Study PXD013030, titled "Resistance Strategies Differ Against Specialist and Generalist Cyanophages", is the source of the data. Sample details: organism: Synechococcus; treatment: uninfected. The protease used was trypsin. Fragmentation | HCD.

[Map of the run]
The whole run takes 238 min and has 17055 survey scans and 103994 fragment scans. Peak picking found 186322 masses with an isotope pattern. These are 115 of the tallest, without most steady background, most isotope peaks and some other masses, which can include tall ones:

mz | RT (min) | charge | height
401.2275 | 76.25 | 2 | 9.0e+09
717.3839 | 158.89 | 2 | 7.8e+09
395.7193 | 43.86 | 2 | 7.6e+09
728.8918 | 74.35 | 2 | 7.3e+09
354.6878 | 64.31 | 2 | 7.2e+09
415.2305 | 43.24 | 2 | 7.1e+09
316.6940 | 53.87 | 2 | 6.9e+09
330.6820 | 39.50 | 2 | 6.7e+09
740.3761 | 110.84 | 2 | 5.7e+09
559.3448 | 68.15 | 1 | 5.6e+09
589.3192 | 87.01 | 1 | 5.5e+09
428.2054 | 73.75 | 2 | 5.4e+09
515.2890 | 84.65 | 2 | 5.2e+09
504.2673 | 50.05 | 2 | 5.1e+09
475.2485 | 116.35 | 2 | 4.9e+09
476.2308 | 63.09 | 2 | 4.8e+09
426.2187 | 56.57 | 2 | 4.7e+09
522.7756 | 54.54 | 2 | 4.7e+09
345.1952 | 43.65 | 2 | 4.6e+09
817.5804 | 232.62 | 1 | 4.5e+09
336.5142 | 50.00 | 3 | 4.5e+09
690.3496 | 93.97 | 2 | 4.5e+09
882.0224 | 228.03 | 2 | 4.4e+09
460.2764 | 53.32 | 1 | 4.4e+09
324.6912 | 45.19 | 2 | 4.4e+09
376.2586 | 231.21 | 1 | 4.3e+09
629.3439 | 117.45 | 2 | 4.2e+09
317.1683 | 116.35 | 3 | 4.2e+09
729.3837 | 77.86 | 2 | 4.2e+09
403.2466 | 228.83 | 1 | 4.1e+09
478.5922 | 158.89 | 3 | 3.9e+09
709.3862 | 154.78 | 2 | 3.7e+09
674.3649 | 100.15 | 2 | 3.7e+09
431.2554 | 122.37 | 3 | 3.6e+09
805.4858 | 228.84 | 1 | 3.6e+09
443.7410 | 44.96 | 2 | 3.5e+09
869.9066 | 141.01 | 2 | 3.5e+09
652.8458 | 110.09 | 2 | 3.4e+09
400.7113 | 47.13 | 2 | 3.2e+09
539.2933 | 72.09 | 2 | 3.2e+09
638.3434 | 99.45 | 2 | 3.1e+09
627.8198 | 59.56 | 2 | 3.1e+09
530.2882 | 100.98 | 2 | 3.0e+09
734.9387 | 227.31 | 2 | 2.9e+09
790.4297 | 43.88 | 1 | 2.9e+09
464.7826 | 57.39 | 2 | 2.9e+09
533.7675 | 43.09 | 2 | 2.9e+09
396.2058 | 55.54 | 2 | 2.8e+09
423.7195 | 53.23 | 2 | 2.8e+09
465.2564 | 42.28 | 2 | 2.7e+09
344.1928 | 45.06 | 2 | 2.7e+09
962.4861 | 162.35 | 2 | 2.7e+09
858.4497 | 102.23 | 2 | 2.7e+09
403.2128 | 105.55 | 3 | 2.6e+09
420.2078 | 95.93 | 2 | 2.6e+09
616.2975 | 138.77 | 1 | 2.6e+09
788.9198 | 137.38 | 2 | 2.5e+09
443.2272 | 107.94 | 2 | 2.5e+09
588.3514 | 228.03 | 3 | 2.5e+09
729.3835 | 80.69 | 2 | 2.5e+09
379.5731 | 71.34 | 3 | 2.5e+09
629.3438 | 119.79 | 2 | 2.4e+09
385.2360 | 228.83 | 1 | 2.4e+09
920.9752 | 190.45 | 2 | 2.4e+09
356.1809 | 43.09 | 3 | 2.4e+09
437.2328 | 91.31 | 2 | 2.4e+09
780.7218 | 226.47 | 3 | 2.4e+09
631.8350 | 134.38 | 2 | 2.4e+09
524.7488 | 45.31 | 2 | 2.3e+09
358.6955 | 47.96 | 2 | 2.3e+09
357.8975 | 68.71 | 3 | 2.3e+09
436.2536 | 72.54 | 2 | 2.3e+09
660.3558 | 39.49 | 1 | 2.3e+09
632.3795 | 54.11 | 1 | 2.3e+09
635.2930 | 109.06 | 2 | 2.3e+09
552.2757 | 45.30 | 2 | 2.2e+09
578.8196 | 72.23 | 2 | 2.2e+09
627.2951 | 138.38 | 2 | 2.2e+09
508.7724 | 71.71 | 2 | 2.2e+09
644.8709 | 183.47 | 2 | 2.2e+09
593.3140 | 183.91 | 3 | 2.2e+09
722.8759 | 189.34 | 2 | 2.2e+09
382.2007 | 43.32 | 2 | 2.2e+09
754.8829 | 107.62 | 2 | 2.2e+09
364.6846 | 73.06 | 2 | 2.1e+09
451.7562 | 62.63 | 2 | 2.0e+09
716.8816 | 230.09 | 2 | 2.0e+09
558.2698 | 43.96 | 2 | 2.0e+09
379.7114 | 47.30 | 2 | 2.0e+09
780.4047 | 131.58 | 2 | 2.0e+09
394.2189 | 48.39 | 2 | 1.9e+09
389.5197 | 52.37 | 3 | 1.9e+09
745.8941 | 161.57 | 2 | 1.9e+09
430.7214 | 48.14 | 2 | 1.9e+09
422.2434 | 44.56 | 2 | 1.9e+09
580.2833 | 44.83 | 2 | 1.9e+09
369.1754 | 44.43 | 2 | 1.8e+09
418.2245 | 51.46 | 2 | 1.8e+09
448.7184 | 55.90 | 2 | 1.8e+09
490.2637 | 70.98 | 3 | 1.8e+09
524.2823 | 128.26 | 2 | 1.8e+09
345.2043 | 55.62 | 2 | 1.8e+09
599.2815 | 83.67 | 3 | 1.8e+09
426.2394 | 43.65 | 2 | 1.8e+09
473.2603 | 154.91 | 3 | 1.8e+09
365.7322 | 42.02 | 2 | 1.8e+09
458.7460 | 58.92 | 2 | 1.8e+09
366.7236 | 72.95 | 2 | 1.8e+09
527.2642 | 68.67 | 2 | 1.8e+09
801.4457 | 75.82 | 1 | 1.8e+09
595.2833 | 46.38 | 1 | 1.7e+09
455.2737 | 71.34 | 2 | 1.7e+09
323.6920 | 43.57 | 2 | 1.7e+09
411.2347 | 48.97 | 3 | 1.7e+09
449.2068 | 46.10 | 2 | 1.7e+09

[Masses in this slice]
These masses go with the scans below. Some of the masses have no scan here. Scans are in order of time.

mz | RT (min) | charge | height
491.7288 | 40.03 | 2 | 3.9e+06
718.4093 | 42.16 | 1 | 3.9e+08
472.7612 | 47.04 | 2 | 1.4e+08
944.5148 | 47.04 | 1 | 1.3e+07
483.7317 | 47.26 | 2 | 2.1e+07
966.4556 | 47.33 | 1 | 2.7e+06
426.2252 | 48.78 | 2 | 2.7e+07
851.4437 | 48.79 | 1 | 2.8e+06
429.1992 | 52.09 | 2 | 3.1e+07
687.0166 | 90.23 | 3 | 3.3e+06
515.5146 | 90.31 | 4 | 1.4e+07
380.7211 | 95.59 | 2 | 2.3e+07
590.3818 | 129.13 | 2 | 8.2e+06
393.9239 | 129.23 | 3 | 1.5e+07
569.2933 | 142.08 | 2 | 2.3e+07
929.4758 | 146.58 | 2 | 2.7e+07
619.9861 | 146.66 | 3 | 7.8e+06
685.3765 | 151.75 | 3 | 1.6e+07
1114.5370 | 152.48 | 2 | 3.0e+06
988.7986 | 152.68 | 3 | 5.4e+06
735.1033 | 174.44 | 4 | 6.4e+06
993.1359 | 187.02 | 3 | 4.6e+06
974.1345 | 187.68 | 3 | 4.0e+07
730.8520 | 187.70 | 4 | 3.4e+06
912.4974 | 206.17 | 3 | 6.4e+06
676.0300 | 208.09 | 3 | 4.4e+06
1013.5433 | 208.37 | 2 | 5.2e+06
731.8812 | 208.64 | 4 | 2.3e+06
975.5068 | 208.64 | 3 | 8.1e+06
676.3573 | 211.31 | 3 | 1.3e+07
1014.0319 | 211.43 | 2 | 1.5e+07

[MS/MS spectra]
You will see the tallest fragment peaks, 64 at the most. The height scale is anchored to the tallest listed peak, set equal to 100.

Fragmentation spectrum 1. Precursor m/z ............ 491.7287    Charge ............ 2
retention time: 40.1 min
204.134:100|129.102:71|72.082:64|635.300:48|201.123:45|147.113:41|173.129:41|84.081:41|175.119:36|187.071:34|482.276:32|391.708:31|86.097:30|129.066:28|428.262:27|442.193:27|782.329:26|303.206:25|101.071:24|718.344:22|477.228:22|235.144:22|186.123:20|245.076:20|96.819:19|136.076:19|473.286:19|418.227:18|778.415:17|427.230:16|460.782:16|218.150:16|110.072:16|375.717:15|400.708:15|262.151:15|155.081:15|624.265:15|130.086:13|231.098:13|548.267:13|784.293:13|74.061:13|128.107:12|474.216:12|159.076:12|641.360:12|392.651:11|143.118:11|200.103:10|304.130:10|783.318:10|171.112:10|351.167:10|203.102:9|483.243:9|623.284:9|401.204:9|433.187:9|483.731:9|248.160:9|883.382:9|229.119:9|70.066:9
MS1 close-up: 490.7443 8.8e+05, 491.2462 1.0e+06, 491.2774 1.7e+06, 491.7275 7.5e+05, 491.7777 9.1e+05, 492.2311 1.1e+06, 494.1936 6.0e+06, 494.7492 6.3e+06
Peaks accounted for: y1 +K = 147.113, y2 +G = 204.134, y5 +GTD = 477.228, y6 +A = 548.267, y7 +S = 635.300, y8 +M[+15.9949] = 782.329, y9 +T = 883.382, y9++ = 442.193, b2 +VT = 201.123, y1-H2O = 129.102, y1-NH3 = 130.086, y2-H2O = 186.123, y9-H2O++ = 433.187, a2 = 173.129, imm. V = 72.082, imm. T = 74.061, imm. K-NH3 = 84.081
Candidates:
- VTM[+15.9949]SAGTDGK	99%

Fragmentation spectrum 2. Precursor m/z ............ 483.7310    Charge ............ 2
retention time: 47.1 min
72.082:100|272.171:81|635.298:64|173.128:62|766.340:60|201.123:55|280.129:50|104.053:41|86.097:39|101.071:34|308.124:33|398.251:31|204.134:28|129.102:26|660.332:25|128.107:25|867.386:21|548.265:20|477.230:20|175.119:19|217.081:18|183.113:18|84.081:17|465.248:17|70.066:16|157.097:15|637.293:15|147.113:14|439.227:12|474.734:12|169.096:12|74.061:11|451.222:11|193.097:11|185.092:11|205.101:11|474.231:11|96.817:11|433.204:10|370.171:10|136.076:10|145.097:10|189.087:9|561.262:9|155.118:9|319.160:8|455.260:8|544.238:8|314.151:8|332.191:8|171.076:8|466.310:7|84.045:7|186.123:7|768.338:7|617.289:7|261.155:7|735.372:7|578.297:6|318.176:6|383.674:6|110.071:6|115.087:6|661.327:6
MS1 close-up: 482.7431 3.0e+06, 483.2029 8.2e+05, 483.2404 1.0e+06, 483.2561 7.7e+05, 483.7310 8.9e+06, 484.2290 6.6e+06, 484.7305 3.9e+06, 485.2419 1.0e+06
Against scan 1, this peptide measures about 16.00 Da lighter. The peaks in common include scan 1's b2, y1, y2, y5, y6 and y7. Moved by the same mass: scan 1's y8 to 766.340, y9 to 867.386.
Peaks accounted for: y1 +K = 147.113, y2 +G = 204.134, y3 +D = 319.160, y5 +GT = 477.230, y6 +A = 548.265, y7 +S = 635.298, y8 +M = 766.340, y8++ = 383.674, y9 +T = 867.386, b2 +VT = 201.123, y1-H2O = 129.102, y2-H2O = 186.123, y7-H2O = 617.289, b2-H2O = 183.113, b3-H2O = 314.151, a2 = 173.128, TD-CO internal = 189.087, TD internal = 217.081, imm. V = 72.082, imm. T = 74.061, imm. K-NH3 = 84.081, imm. M = 104.053
Candidates:
- VTMSAGTDGK	99%

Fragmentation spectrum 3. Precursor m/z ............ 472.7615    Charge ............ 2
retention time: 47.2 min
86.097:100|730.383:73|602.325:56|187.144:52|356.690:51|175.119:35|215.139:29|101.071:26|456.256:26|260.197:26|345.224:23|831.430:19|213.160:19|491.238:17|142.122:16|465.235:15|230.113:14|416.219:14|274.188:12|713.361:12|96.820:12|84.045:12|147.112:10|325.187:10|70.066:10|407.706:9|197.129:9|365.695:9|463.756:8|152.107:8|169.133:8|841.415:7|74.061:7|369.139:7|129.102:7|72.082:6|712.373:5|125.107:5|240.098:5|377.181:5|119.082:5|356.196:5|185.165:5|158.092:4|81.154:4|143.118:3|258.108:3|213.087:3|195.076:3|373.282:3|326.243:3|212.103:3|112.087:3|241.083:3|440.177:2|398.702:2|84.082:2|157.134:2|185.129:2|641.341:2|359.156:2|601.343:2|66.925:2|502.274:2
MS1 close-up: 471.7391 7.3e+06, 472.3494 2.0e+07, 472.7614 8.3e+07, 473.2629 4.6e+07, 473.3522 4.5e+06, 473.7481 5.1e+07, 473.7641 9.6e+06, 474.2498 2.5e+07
Peaks accounted for: y1 +R = 175.119, y2 +V = 274.188, y3 +A = 345.224, y5 +EQ = 602.325, y6 +Q = 730.383, y6++ = 365.695, y7 +T = 831.430, y7++ = 416.219, b2 +LT = 215.139, y1-NH3 = 158.092, y4-NH3 = 456.256, y6-H2O = 712.373, y6-NH3 = 713.361, y6-H2O++ = 356.690, y7-NH3++ = 407.706, b2-H2O = 197.129, b3-H2O = 325.187, a2 = 187.144, p-H2O++ = 463.756, TQ-H2O internal = 212.103, TQ internal = 230.113, QE-H2O internal = 240.098, QE internal = 258.108, TQE internal = 359.156, imm. V = 72.082, imm. T = 74.061, imm. E-H2O = 84.045, imm. L/I = 86.097, imm. Q = 101.071, imm. R-NH3 = 112.087
Candidates:
- LTQEQAVR	99%

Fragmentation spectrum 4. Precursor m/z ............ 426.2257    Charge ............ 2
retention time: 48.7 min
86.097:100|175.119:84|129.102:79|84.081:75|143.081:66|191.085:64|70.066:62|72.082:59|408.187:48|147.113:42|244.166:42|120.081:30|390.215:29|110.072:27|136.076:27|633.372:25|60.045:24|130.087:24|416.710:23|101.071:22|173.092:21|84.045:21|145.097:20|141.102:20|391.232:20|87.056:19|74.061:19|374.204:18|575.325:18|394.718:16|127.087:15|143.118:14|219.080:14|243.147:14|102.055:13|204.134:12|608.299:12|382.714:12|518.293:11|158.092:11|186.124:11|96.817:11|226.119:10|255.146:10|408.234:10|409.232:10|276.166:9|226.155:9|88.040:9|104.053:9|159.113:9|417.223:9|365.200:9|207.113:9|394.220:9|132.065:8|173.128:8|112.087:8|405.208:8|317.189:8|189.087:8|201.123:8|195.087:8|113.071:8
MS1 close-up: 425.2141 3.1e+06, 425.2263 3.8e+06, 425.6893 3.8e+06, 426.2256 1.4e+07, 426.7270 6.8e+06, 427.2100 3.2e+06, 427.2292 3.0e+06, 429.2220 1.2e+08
Peaks accounted for: y1 +K = 147.113, y2 +P = 244.166, y3 +F = 391.232, y5 +NK = 633.372, y5++ = 317.189, y6++ +M = 382.714, b2 +SM = 219.080, y1-H2O = 129.102, y1-NH3 = 130.087, y2-H2O = 226.155, y3-NH3 = 374.204, a1 = 60.045, a2 = 191.085, p-H2O++ = 417.223, NKF internal = 390.215, imm. P = 70.066, imm. K-NH3 = 84.081, imm. N = 87.056, imm. M = 104.053, imm. F = 120.081
Candidates:
- SMNKFPK	99%

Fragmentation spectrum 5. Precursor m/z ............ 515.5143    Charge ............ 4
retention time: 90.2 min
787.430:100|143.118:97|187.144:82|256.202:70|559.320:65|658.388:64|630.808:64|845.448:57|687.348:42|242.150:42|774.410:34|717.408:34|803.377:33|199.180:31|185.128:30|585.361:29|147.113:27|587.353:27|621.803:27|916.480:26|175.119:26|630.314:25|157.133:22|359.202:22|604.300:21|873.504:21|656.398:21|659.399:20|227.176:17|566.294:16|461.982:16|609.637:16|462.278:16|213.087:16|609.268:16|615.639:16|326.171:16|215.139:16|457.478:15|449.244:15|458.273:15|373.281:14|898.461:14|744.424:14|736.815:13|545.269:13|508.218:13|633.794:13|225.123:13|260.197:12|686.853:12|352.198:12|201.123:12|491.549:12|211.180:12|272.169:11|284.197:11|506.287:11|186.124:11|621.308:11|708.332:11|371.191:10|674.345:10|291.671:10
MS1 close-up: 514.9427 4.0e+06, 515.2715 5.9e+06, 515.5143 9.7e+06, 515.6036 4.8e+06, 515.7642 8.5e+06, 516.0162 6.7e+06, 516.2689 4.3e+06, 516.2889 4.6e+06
Peaks accounted for: y1 +K = 147.113, y2 +I = 260.197, y3 +I = 373.281, y3++ = 187.144, y5 +PD = 585.361, y6 +A = 656.398, y18+++ = 615.639, y18++++ = 461.982, b2 +TI = 215.139, b3 +H = 352.198, b13++ = 633.794
Candidates:
- TIHTFHTEGAGGGHAPDIIK	90%

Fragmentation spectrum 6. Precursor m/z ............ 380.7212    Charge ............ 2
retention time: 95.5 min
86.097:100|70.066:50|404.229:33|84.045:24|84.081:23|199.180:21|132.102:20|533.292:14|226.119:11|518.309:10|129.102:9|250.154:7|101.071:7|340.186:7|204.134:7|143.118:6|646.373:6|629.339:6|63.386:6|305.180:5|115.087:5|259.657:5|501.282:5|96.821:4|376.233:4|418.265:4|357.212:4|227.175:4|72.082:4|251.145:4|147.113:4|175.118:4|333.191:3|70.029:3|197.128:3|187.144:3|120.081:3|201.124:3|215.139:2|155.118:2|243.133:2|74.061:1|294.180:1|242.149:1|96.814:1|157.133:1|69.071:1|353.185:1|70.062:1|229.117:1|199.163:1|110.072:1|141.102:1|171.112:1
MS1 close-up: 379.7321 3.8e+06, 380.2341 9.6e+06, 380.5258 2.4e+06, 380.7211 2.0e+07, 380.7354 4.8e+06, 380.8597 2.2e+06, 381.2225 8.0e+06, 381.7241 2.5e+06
Peaks accounted for: y1 +I = 132.102, y3 +PQ = 357.212, b3 +KFG = 333.191, b4 +A = 404.229, b5 +P = 501.282, b5++ = 251.145, b6 +Q = 629.339, y2-H2O = 242.149, y2-NH3 = 243.133, y3-NH3 = 340.186, a4 = 376.233, PQ internal = 226.119, imm. P = 70.066, imm. Q-NH3 = 84.045, imm. K-NH3 = 84.081, imm. L/I = 86.097, imm. Q = 101.071, imm. F = 120.081
Candidates:
- KFGAPQI	70%

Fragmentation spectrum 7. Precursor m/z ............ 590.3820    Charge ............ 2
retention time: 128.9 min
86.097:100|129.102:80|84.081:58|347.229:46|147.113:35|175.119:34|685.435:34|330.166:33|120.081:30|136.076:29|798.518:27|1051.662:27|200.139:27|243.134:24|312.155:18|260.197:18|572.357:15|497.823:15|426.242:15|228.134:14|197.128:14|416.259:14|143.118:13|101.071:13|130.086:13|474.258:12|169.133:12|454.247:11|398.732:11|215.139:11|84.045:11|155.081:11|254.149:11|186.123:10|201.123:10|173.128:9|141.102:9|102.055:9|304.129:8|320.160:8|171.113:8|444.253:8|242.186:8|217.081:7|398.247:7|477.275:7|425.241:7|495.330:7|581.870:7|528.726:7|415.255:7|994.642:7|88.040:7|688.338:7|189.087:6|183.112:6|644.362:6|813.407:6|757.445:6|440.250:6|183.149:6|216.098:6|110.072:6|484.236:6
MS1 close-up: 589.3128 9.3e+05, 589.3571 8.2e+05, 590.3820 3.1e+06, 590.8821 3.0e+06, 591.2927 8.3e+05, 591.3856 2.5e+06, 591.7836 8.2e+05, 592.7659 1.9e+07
Peaks accounted for: y1 +R = 175.119, y3 +LQ = 416.259, y6 +GLV = 685.435, y7 +I = 798.518, y9 +PV = 994.642, y9++ = 497.823, y10 +G = 1051.662, b2 +KG = 186.123, b5 +PVI = 495.330, p-NH3++ = 581.870, GPV internal = 254.149, imm. Q-NH3 = 84.045, imm. K-NH3 = 84.081, imm. L/I = 86.097, imm. Q = 101.071
Candidates:
- KGPVIGLVLQR	99%

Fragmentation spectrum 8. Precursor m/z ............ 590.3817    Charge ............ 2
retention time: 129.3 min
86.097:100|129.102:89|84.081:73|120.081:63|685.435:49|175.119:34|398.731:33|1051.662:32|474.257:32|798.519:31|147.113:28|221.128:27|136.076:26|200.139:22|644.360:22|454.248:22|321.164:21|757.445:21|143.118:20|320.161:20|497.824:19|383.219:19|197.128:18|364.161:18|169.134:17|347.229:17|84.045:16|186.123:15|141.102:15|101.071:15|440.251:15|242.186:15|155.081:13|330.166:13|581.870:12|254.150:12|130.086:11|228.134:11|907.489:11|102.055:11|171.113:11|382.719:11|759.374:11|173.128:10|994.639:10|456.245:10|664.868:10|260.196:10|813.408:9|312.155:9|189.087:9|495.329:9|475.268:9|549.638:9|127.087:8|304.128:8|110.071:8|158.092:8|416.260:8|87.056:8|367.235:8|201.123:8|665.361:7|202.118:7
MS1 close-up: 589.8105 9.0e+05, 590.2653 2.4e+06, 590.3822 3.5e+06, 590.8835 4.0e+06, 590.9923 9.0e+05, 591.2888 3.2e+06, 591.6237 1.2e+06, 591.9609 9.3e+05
The same precursor as scan 7 and at about the same time. Shared peaks include that scan's b5, y1, y3, y6, y7, y9, y9++ and y10.
Peaks accounted for: y1 +R = 175.119, y3 +LQ = 416.260, y6 +GLV = 685.435, y7 +I = 798.519, y9 +PV = 994.639, y9++ = 497.824, y10 +G = 1051.662, b2 +KG = 186.123, b5 +PVI = 495.329, y1-NH3 = 158.092, p-NH3++ = 581.870, GPV internal = 254.150, GPVI internal = 367.235, imm. Q-NH3 = 84.045, imm. K-NH3 = 84.081, imm. L/I = 86.097, imm. Q = 101.071
Candidates:
- KGPVIGLVLQR	99%

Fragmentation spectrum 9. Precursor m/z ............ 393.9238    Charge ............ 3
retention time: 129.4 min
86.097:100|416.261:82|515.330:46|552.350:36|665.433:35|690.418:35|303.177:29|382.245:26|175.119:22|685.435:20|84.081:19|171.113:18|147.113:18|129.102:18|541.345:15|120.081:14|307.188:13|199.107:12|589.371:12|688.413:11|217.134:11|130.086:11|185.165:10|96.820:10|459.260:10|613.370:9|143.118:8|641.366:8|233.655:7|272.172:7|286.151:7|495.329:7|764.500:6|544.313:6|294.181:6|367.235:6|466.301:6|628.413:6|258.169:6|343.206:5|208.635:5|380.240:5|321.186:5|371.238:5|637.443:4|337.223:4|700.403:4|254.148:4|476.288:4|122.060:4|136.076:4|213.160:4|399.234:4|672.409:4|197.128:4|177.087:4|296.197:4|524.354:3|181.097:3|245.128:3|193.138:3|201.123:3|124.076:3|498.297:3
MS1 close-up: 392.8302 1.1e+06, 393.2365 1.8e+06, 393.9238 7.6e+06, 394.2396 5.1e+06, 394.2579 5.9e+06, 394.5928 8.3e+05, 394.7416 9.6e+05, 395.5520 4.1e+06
Same neutral mass as scan 7, in a different charge state. Shared peaks include scan 7's b5, y1, y3 and y6.
Peaks accounted for: y1 +R = 175.119, y2 +Q = 303.177, y3 +L = 416.261, y3++ = 208.635, y4 +V = 515.330, y4++ = 258.169, y5 +L = 628.413, y6 +G = 685.435, b4 = 382.245, b5 +I = 495.329, b6 +G = 552.350, b7 +L = 665.433, b8 +V = 764.500, y2-NH3 = 286.151, y3-NH3 = 399.234, a6 = 524.354, a7 = 637.443, IG-CO internal = 143.118, IG internal = 171.113, VI-CO internal = 185.165, PV internal = 197.128, VI internal = 213.160, GPV internal = 254.148, GPVI internal = 367.235, imm. K-NH3 = 84.081, imm. L/I = 86.097
Candidates:
- KGPVIGLVLQR	99%

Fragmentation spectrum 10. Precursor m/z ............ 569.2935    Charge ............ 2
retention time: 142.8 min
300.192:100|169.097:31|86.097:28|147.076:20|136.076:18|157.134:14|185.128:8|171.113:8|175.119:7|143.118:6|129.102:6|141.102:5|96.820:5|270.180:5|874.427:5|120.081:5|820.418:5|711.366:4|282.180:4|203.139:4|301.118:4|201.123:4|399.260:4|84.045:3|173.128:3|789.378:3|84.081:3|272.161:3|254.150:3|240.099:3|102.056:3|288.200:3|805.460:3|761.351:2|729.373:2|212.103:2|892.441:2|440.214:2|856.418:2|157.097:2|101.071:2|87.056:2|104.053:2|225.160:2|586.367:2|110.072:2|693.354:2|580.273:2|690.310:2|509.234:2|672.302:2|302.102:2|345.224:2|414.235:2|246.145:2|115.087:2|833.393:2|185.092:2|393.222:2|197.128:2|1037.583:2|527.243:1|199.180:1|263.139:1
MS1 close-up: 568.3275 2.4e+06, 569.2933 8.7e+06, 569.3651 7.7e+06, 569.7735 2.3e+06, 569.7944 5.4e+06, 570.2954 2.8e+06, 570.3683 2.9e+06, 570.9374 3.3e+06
Peaks accounted for: none made
Candidates: not identified

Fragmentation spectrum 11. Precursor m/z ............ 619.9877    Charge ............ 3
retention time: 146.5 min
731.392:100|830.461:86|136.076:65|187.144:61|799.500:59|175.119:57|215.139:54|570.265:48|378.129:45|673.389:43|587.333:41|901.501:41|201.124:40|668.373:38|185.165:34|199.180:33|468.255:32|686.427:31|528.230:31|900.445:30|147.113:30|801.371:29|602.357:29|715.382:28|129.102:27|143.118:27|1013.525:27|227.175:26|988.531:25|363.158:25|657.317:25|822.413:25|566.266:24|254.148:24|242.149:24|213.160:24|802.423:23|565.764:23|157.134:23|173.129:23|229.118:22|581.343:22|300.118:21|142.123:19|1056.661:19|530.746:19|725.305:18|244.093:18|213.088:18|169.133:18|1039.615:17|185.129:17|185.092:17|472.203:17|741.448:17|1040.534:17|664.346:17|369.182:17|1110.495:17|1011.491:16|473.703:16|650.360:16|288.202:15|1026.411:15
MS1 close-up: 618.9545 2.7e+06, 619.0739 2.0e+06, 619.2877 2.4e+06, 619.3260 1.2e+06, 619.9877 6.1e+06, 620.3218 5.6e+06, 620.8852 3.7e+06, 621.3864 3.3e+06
Peaks accounted for: y1 +K = 147.113, y5 = 602.357, y6 +E = 731.392, y7 +V = 830.461, y8 +A = 901.501, y9 +S = 988.531, y15++ = 822.413, b2 +LT = 215.139, y1-H2O = 129.102, y12-NH3++ = 664.346, a2 = 187.144, PDS internal = 300.118, VEDQ internal = 472.203, PDSID internal = 528.230
Candidates:
- LTPDSIDQSAVEDQVIK	90%

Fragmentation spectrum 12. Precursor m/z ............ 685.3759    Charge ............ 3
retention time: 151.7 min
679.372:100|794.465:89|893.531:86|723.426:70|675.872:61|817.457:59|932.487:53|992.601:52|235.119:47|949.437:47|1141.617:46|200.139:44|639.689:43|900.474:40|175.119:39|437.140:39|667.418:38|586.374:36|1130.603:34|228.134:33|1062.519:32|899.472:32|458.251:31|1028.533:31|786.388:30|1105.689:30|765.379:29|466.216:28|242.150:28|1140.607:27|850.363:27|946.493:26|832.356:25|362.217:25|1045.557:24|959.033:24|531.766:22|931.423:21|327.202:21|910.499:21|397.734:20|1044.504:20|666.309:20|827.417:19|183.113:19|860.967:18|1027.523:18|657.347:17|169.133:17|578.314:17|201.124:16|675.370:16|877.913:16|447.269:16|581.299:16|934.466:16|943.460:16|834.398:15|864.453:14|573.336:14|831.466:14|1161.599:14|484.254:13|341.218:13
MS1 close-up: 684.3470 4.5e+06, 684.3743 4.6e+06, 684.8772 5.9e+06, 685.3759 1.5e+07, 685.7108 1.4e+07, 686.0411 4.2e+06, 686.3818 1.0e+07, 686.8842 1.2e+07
Peaks accounted for: y1 +R = 175.119, y5 = 586.374, y6 +H = 723.426, y6++ = 362.217, y7 +A = 794.465, y7++ = 397.734, y8 +V = 893.531, y8++ = 447.269, y9 +V = 992.601, y10 +L = 1105.689, y16++ = 860.967, y17++ +V = 910.499, y18++ +P = 959.033, y18+++ = 639.689, b2 +HP = 235.119, b8 = 850.363, b9 +V = 949.437, b10 +L = 1062.519, b10++ = 531.766, b11 +V = 1161.599, b11++ = 581.299, b16++ = 827.417, b8-H2O = 832.356, b9-H2O = 931.423, b9-H2O++ = 466.216, b10-H2O = 1044.504, b13-H2O++ = 657.347, p-H2O+++ = 679.372, TV-H2O internal = 183.113, TV internal = 201.124
Candidates:
- HPVDQDGTVLVVAHNAILR	99%

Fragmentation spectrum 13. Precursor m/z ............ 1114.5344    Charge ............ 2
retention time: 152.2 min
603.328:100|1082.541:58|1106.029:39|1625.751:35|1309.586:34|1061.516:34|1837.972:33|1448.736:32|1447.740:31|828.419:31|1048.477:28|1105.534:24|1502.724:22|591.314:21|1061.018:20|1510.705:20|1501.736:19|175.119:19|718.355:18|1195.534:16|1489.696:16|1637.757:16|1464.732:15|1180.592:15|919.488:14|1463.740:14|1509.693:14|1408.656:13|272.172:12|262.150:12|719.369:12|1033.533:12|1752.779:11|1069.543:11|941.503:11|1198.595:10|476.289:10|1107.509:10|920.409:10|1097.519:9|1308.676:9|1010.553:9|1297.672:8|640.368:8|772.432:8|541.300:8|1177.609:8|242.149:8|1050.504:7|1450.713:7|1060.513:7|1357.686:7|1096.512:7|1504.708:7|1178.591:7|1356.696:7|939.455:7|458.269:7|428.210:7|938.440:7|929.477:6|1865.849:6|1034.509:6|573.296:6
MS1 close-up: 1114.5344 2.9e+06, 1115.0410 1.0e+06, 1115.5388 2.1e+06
Peaks accounted for: y1 +R = 175.119, y2 +S = 262.150, y5 +PMI = 603.328, y6 +D = 718.355, y8 +SD = 920.409, y10 +GA = 1048.477, y11 +F = 1195.534, y12 +N = 1309.586, y13 +V = 1408.656, y14 +T = 1509.693, y15 +Q = 1637.757, y16 +D = 1752.779, y17 +L = 1865.849, y19++ +AY = 1050.504, b4 = 476.289, b5 +D = 591.314, b6 +Q = 719.369, b8 +TV = 919.488, b9 +N = 1033.533, b10 +F = 1180.592, b12 +GA = 1308.676, b14 +SD = 1510.705, b15 +D = 1625.751, b4-H2O = 458.269, b5-H2O = 573.296, p-H2O++ = 1105.534, p-NH3++ = 1106.029
Candidates:
- KAYLDQTVNFGASDDPMISR	99%

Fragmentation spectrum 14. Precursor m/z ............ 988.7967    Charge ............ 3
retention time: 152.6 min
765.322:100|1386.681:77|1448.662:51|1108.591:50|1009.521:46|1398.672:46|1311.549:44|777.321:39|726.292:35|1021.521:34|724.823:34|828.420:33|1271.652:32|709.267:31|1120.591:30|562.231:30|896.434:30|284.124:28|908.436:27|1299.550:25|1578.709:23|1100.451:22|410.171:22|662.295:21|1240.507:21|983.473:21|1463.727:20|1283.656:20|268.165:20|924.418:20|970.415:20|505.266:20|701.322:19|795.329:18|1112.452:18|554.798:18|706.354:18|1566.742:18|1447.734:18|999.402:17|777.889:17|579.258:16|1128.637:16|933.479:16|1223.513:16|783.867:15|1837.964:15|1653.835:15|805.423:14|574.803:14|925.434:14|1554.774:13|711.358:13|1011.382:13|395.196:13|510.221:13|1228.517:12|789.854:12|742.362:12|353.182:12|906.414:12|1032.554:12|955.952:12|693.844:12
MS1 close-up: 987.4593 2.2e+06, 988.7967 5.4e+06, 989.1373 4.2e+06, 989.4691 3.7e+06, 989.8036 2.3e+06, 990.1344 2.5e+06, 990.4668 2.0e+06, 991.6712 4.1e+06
Peaks accounted for: y3 +M[+15.9949]TK = 395.196, y4 +D = 510.221, y9 = 1112.452, y10 +Q = 1240.507, y11 +A = 1311.549, y14 +PAV = 1578.709, y14++ = 789.854, b7 = 711.358, b9 +GQ = 896.434, b10 +L = 1009.521, b10++ = 505.266, b11 +V = 1108.591, b11++ = 554.798, b12 +Y = 1271.652, b13 +D = 1386.681, b13++ = 693.844, b14++ +P = 742.362, b15 +A = 1554.774, b15++ = 777.889, b16 +V = 1653.835, PAV internal = 268.165, DPA internal = 284.124
Candidates:
- ALGGHFQGQLVYDPAVAQTS[+27.9949]EWADM[+15.9949]TK	35%
- ALGGHFQGQLVYDPAVAQT[+27.9949]SEWADM[+15.9949]TK	25%
- ALGGHFQGQLVYDPAVAQTSEWADM[+15.9949]T[+27.9949]K	5%

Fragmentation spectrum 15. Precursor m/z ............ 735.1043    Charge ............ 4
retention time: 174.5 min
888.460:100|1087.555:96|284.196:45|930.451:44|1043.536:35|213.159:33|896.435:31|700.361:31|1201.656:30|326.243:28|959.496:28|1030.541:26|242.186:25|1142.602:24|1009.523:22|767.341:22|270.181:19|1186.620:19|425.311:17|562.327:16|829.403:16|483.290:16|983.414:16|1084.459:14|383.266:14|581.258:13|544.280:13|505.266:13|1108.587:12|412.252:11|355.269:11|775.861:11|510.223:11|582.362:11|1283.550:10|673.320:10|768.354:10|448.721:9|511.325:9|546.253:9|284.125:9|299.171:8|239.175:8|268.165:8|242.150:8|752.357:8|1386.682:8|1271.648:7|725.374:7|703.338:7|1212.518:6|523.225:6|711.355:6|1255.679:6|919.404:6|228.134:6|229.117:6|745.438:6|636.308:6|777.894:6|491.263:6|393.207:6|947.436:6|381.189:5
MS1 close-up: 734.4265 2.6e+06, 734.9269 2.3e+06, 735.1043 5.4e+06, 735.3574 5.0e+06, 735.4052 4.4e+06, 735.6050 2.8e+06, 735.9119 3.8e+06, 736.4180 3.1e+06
Peaks accounted for: y4 = 510.223, y5 +A = 581.258, y6 +W = 767.341, y8 +SE = 983.414, y9 +T = 1084.459, y10 +Q = 1212.518, y11 +A = 1283.550, y14++ +PAV = 775.861, b3 +ALG = 242.150, b4 +G = 299.171, b7 +HFQ = 711.355, b9 +GQ = 896.435, b9++ = 448.721, b10 +L = 1009.523, b10++ = 505.266, b11 +V = 1108.587, b12 +Y = 1271.648, b13 +D = 1386.682, b15++ +PA = 777.894, y6-CH4SO = 703.338, LGG internal = 228.134, PAV internal = 268.165, DPA internal = 284.125
Candidates:
- ALGGHFQGQLVYDPAVAQTSEWADM[+15.9949]TK at M+1	99%

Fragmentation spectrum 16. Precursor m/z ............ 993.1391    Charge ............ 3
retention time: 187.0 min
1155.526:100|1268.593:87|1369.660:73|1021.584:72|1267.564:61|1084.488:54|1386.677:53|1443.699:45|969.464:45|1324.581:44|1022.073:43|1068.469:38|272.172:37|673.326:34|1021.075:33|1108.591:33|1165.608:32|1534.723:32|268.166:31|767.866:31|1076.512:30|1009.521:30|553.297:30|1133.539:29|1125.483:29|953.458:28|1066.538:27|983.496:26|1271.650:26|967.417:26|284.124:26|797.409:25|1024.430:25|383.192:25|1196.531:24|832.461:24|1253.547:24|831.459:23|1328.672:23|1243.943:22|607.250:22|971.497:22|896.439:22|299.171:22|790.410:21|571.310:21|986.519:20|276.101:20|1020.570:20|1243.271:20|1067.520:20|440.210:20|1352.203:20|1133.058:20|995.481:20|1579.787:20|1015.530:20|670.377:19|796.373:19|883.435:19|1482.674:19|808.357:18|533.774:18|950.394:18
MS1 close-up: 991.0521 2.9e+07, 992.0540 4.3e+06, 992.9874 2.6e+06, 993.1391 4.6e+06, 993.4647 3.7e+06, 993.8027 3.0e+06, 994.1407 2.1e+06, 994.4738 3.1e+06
Peaks accounted for: y8 = 967.417, y9 +T = 1068.469, y10 +Q = 1196.531, y11 +A = 1267.564, y14 +PAV = 1534.723, y14++ = 767.866, y26+++ = 969.464, b4 = 299.171, b9 = 953.458, b10 +L = 1066.538, b10++ = 533.774, b11 +V = 1165.608, b12 +Y = 1328.672, b13 +D = 1443.699, y8-NH3 = 950.394, PAV internal = 268.166, DPA internal = 284.124, DPAV internal = 383.192
Candidates:
- ALGGH[+57.0215]FQGQLVYDPAVAQTSEWADMTK	25%
- [+57.0215]-ALGGHFQGQLVYDPAVAQTSEWADMTK	10%

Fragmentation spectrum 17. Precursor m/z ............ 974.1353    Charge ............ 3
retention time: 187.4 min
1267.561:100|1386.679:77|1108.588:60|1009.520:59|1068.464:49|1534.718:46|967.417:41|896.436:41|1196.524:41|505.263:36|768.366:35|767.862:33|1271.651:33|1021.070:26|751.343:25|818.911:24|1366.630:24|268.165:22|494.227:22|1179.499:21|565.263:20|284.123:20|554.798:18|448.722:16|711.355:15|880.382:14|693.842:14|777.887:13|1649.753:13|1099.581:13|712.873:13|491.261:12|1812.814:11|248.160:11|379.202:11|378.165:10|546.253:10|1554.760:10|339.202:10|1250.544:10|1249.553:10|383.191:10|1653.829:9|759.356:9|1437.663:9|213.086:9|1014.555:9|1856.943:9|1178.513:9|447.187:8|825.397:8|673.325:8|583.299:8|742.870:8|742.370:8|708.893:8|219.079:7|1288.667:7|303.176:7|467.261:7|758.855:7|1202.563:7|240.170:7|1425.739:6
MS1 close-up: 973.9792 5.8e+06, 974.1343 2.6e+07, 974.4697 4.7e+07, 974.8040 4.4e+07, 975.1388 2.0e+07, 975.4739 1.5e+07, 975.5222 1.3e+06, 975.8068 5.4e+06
Peaks accounted for: y2 +TK = 248.160, y3 +M = 379.202, y4 +D = 494.227, y5 +A = 565.263, y6 +W = 751.343, y7 +E = 880.382, y8 +S = 967.417, y9 +T = 1068.464, y10 +Q = 1196.524, y11 +A = 1267.561, y12 +V = 1366.630, y13 +A = 1437.663, y14 +P = 1534.718, y14++ = 767.862, y15 +D = 1649.753, y16 +Y = 1812.814, b6 = 583.299, b7 +Q = 711.355, b9 +GQ = 896.436, b9++ = 448.722, b10 +L = 1009.520, b10++ = 505.263, b11 +V = 1108.588, b11++ = 554.798, b12 +Y = 1271.651, b13 +D = 1386.679, b13++ = 693.842, b14++ +P = 742.370, b15 +A = 1554.760, b15++ = 777.887, b16 +V = 1653.829, y10-H2O = 1178.513, y10-NH3 = 1179.499, y11-H2O = 1249.553, y11-NH3 = 1250.544, y14-H2O++ = 758.855, y14-NH3++ = 759.356, b16-NH3++ = 818.911, DP internal = 213.086, PAV internal = 268.165, DPA internal = 284.123, PAVA internal = 339.202, VYD internal = 378.165, DPAV internal = 383.191, YDPA internal = 447.187, PAVAQ internal = 467.261, b14++ isotope = 742.870, y14++ isotope = 768.366
Candidates:
- ALGGHFQGQLVYDPAVAQTSEWADMTK	99%

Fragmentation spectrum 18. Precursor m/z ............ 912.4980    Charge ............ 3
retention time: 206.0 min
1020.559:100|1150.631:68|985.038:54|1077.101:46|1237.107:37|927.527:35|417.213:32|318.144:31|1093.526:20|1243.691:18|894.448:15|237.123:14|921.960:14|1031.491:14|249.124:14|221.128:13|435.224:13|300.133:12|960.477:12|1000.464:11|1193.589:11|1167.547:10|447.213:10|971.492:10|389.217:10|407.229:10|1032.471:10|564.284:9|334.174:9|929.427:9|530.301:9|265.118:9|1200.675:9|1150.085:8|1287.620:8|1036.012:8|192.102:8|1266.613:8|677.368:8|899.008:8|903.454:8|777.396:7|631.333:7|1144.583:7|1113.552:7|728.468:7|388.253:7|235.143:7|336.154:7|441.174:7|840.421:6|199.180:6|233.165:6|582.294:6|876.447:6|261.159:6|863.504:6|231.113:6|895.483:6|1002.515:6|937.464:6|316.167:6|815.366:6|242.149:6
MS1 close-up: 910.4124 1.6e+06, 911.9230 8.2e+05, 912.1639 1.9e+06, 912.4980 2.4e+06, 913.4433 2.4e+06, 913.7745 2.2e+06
Peaks accounted for: y3 +QLK = 388.253, y6 +QLV = 728.468, y16++ = 863.504, y17++ +A = 899.008, y18++ +G = 927.527, y19++ +N[+0.9840] = 985.038, y20++ +A = 1020.559, y21++ +I = 1077.101, y22++ +F = 1150.631, y24++ +SV = 1243.691, b2 +FT = 249.124, b3 +S = 336.154, b4 +V = 435.224, b5 +F = 582.294, b2-H2O = 231.113, b3-H2O = 318.144, b4-H2O = 417.213, b5-H2O = 564.284, b6-H2O = 677.368, a2 = 221.128, a4 = 407.229, FI-CO internal = 233.165, QL internal = 242.149, FI internal = 261.159, SVF-H2O internal = 316.167, SVF internal = 334.174
Candidates:
- FTSVFIAN[+0.9840]GASGLRPITSADQLVQLK at M+1	90%

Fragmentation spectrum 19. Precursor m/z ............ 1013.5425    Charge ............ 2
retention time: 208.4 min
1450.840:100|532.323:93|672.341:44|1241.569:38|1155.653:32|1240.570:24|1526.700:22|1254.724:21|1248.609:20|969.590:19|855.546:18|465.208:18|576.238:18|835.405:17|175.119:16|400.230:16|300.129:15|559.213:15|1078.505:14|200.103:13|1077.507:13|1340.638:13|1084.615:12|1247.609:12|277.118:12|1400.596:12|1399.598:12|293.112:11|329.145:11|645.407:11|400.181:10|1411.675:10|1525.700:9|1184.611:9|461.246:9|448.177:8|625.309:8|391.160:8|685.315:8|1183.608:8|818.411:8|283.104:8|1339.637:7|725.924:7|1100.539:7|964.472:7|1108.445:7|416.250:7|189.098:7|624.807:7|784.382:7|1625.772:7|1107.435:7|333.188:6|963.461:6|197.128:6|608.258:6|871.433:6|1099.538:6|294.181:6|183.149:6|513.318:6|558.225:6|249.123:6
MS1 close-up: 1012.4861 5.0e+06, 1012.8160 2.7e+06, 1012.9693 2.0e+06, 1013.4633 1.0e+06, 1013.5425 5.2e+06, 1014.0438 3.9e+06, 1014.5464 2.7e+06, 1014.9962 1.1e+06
Peaks accounted for: y1 +R = 175.119, y4 +PFI = 532.323, y5 +I = 645.407, y7 +PI = 855.546, y8 +N = 969.590, y9 +D = 1084.615, y10 +A = 1155.653, y11 +V = 1254.724, y13 +PV = 1450.840, y13++ = 725.924, b2 +FE = 277.118, b3 +N = 391.160, b4 +G = 448.177, b5 +Q = 576.238, b8 +PVV = 871.433, b5-H2O = 558.225, b5-NH3 = 559.213, a2 = 249.123, PV internal = 197.128, NGQ internal = 300.129, VADN internal = 400.181
Candidates:
- FENGQPVVADNPIIPFIR	99%

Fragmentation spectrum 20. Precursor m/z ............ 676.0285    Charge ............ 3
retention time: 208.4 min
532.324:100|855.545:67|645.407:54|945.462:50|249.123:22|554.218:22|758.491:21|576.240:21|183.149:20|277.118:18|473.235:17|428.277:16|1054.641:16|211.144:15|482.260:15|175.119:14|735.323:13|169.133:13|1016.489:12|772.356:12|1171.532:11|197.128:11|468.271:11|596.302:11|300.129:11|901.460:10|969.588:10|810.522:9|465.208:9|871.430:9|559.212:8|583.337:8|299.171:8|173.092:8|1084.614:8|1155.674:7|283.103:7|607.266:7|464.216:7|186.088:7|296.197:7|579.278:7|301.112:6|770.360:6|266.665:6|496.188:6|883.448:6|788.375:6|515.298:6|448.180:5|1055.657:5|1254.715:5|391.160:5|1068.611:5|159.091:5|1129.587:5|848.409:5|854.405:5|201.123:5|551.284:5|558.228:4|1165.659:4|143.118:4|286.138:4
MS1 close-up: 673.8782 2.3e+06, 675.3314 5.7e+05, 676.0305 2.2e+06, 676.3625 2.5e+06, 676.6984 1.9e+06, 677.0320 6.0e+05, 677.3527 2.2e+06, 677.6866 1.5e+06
The same neutral mass as scan 19, in a different charge state and at about the same time. Shared peaks include that scan's b8, y1, y4, y5, y7, y8, y9 and y11.
Peaks accounted for: y1 +R = 175.119, y4 +PFI = 532.324, y4++ = 266.665, y5 +I = 645.407, y6 +I = 758.491, y7 +P = 855.545, y7++ = 428.277, y8 +N = 969.588, y9 +D = 1084.614, y11 +VA = 1254.715, b2 +FE = 277.118, b3 +N = 391.160, b4 +G = 448.180, b5 +Q = 576.240, b7 +PV = 772.356, b8 +V = 871.430, b11 +ADN = 1171.532, y4-NH3 = 515.298, b5-H2O = 558.228, b5-NH3 = 559.212, b8-NH3 = 854.405, a2 = 249.123, PV-CO internal = 169.133, PI-CO internal = 183.149, GQ internal = 186.088, PV internal = 197.128, PI internal = 211.144, ENG-H2O internal = 283.103, VAD internal = 286.138, PVV internal = 296.197, NGQ internal = 300.129, ENG internal = 301.112, PVVAD internal = 482.260, PVVADN internal = 596.302
Candidates:
- FENGQPVVADNPIIPFIR	99%

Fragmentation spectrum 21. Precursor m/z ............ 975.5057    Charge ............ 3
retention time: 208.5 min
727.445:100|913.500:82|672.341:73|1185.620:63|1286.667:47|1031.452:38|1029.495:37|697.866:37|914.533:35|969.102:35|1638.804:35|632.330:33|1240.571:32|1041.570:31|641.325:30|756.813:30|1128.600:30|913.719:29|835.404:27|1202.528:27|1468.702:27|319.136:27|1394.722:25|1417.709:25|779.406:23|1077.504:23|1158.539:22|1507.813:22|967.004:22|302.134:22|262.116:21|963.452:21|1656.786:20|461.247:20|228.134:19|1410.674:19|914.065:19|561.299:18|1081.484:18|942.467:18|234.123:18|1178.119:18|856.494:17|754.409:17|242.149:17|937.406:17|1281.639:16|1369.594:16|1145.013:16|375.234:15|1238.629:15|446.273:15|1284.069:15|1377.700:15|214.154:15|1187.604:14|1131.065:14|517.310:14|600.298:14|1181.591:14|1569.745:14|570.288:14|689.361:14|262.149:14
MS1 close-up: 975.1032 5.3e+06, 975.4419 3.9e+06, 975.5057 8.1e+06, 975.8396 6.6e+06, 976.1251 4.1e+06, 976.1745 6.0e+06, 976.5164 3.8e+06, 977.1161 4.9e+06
Peaks accounted for: y2 +SR = 262.149, y3 +L = 375.234, y4 +A = 446.273, y5 +A = 517.310, y7 +PL = 727.445, y8 +E = 856.494, y9 +G = 913.500, y10 +Q = 1041.570, y11 +S = 1128.600, y12 +G = 1185.620, y13 +T = 1286.667, y14 +M = 1417.709, y22++ = 1178.119, b2 +QI = 242.149, b5 +NDV = 570.288, b11 = 1281.639, b11++ = 641.325, b12 +L = 1394.722, b12++ = 697.866, b13 +L = 1507.813, b13++ = 754.409, b12-NH3 = 1377.700, b12-NH3++ = 689.361, a2 = 214.154, IN internal = 228.134
Candidates:
- QINDVPDRETLLLMTGSQGEPLAALSR	99%

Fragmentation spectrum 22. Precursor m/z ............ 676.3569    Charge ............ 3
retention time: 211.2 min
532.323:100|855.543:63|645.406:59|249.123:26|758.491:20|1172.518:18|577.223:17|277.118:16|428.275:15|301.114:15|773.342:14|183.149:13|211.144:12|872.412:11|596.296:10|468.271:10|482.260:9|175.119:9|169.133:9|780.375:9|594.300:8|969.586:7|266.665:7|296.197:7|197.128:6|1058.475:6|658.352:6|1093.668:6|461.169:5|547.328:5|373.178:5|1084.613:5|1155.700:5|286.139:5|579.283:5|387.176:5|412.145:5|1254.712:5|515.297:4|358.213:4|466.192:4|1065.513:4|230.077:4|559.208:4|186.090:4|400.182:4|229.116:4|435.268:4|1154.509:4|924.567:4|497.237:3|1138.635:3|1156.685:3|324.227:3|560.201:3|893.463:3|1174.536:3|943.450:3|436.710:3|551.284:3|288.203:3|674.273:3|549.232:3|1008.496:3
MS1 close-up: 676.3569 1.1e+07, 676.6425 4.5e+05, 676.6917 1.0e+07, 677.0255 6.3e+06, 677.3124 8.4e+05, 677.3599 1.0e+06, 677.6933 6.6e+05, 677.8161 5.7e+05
Compared with scan 19, this peptide measures about 0.98 Da heavier. Recurring here: that scan's b2, y1, y4, y5, y7, y8, y9 and y11. Moved by the same mass: scan 19's b5 to 577.223, b8 to 872.412.
Peaks accounted for: y1 +R = 175.119, y2 +I = 288.203, y3 +F = 435.268, y4 +P = 532.323, y4++ = 266.665, y5 +I = 645.406, y6 +I = 758.491, y7 +P = 855.543, y7++ = 428.275, y8 +N = 969.586, y9 +D = 1084.613, y11 +VA = 1254.712, b2 +FE = 277.118, b5 +N[+0.9840]GQ = 577.223, b6 +P = 674.273, b7 +V = 773.342, b8 +V = 872.412, b9 +A = 943.450, b10 +D = 1058.475, b11 +N = 1172.518, y4-NH3 = 515.297, b5-H2O = 559.208, b5-NH3 = 560.201, b11-H2O = 1154.509, a2 = 249.123, a5 = 549.232, PV-CO internal = 169.133, PI-CO internal = 183.149, PV internal = 197.128, PI internal = 211.144, DN internal = 230.077, VAD internal = 286.139, PVV internal = 296.197, N[+0.9840]GQ internal = 301.114, PII internal = 324.227, IPF internal = 358.213, VADN internal = 400.182, PVVAD internal = 482.260
Candidates:
- FEN[+0.9840]GQPVVADNPIIPFIR	90%
- FENGQ[+0.9840]PVVADNPIIPFIR	5%

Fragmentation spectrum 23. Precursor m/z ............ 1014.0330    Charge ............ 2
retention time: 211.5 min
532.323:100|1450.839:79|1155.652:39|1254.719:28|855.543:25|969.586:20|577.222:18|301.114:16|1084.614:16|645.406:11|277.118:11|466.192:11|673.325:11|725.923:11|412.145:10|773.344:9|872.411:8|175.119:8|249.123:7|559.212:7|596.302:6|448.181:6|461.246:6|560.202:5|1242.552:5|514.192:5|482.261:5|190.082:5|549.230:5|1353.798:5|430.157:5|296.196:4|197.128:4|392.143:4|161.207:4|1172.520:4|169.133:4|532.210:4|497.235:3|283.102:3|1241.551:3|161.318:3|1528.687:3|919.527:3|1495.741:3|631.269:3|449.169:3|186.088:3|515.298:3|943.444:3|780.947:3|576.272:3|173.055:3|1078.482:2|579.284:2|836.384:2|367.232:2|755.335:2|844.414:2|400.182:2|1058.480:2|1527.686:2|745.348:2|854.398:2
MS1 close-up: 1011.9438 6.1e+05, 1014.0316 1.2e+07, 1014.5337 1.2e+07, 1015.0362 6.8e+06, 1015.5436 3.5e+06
The same neutral mass as scan 22, at another charge and at about the same time. Recurring here: scan 22's b11, y1, y4, y5, y7, y8, y9 and y11.
Peaks accounted for: y1 +R = 175.119, y4 +PFI = 532.323, y5 +I = 645.406, y7 +PI = 855.543, y8 +N = 969.586, y9 +D = 1084.614, y10 +A = 1155.652, y11 +V = 1254.719, y12 +V = 1353.798, y13 +P = 1450.839, y13++ = 725.923, b2 +FE = 277.118, b3 +N[+0.9840] = 392.143, b4 +G = 449.169, b5 +Q = 577.222, b7 +PV = 773.344, b8 +V = 872.411, b9 +A = 943.444, b10 +D = 1058.480, b11 +N = 1172.520, b14 +PII = 1495.741, y4-NH3 = 515.298, y14-H2O++ = 780.947, b5-H2O = 559.212, b5-NH3 = 560.202, b7-H2O = 755.335, b8-H2O = 854.398, a2 = 249.123, a5 = 549.230, a7 = 745.348, a8 = 844.414, PV-CO internal = 169.133, N[+0.9840]G internal = 173.055, GQ internal = 186.088, PV internal = 197.128, PVV internal = 296.196, N[+0.9840]GQ internal = 301.114, PVVA internal = 367.232, VADN internal = 400.182, EN[+0.9840]GQ internal = 430.157, PVVAD internal = 482.261, PVVADN internal = 596.302
Candidates:
- FEN[+0.9840]GQPVVADNPIIPFIR	99%

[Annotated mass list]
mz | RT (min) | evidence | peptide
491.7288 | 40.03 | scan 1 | VTM[+15.9949]SAGTDGK
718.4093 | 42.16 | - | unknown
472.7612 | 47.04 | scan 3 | LTQEQAVR
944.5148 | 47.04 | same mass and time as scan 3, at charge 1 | LTQEQAVR
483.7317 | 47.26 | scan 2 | VTMSAGTDGK
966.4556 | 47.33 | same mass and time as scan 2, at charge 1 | VTMSAGTDGK
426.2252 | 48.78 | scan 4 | SMNKFPK
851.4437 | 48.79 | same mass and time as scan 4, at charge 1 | SMNKFPK
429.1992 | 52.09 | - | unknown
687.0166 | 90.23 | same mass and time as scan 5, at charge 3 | TIHTFHTEGAGGGHAPDIIK
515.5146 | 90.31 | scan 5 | TIHTFHTEGAGGGHAPDIIK
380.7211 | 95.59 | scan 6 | KFGAPQI (uncertain)
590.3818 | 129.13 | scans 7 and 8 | KGPVIGLVLQR
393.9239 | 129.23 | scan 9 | KGPVIGLVLQR
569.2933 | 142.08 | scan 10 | unknown
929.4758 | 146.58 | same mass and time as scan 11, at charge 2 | LTPDSIDQSAVEDQVIK
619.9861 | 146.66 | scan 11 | LTPDSIDQSAVEDQVIK
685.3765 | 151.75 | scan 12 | HPVDQDGTVLVVAHNAILR
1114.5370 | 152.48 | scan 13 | KAYLDQTVNFGASDDPMISR
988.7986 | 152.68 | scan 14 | ALGGHFQGQLVYDPAVAQTS[+27.9949]EWADM[+15.9949]TK (only a guess)
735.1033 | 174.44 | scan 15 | ALGGHFQGQLVYDPAVAQTSEWADM[+15.9949]TK at M+1
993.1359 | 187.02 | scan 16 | ALGGH[+57.0215]FQGQLVYDPAVAQTSEWADMTK (only a guess)
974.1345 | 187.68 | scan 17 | ALGGHFQGQLVYDPAVAQTSEWADMTK
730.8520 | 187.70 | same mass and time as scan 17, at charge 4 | ALGGHFQGQLVYDPAVAQTSEWADMTK
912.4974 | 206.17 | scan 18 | FTSVFIAN[+0.9840]GASGLRPITSADQLVQLK at M+1
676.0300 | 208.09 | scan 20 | FENGQPVVADNPIIPFIR
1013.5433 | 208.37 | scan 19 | FENGQPVVADNPIIPFIR
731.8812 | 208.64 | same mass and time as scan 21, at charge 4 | QINDVPDRETLLLMTGSQGEPLAALSR
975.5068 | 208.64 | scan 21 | QINDVPDRETLLLMTGSQGEPLAALSR
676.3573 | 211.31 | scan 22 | FEN[+0.9840]GQPVVADNPIIPFIR (site uncertain)
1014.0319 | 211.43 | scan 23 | FEN[+0.9840]GQPVVADNPIIPFIR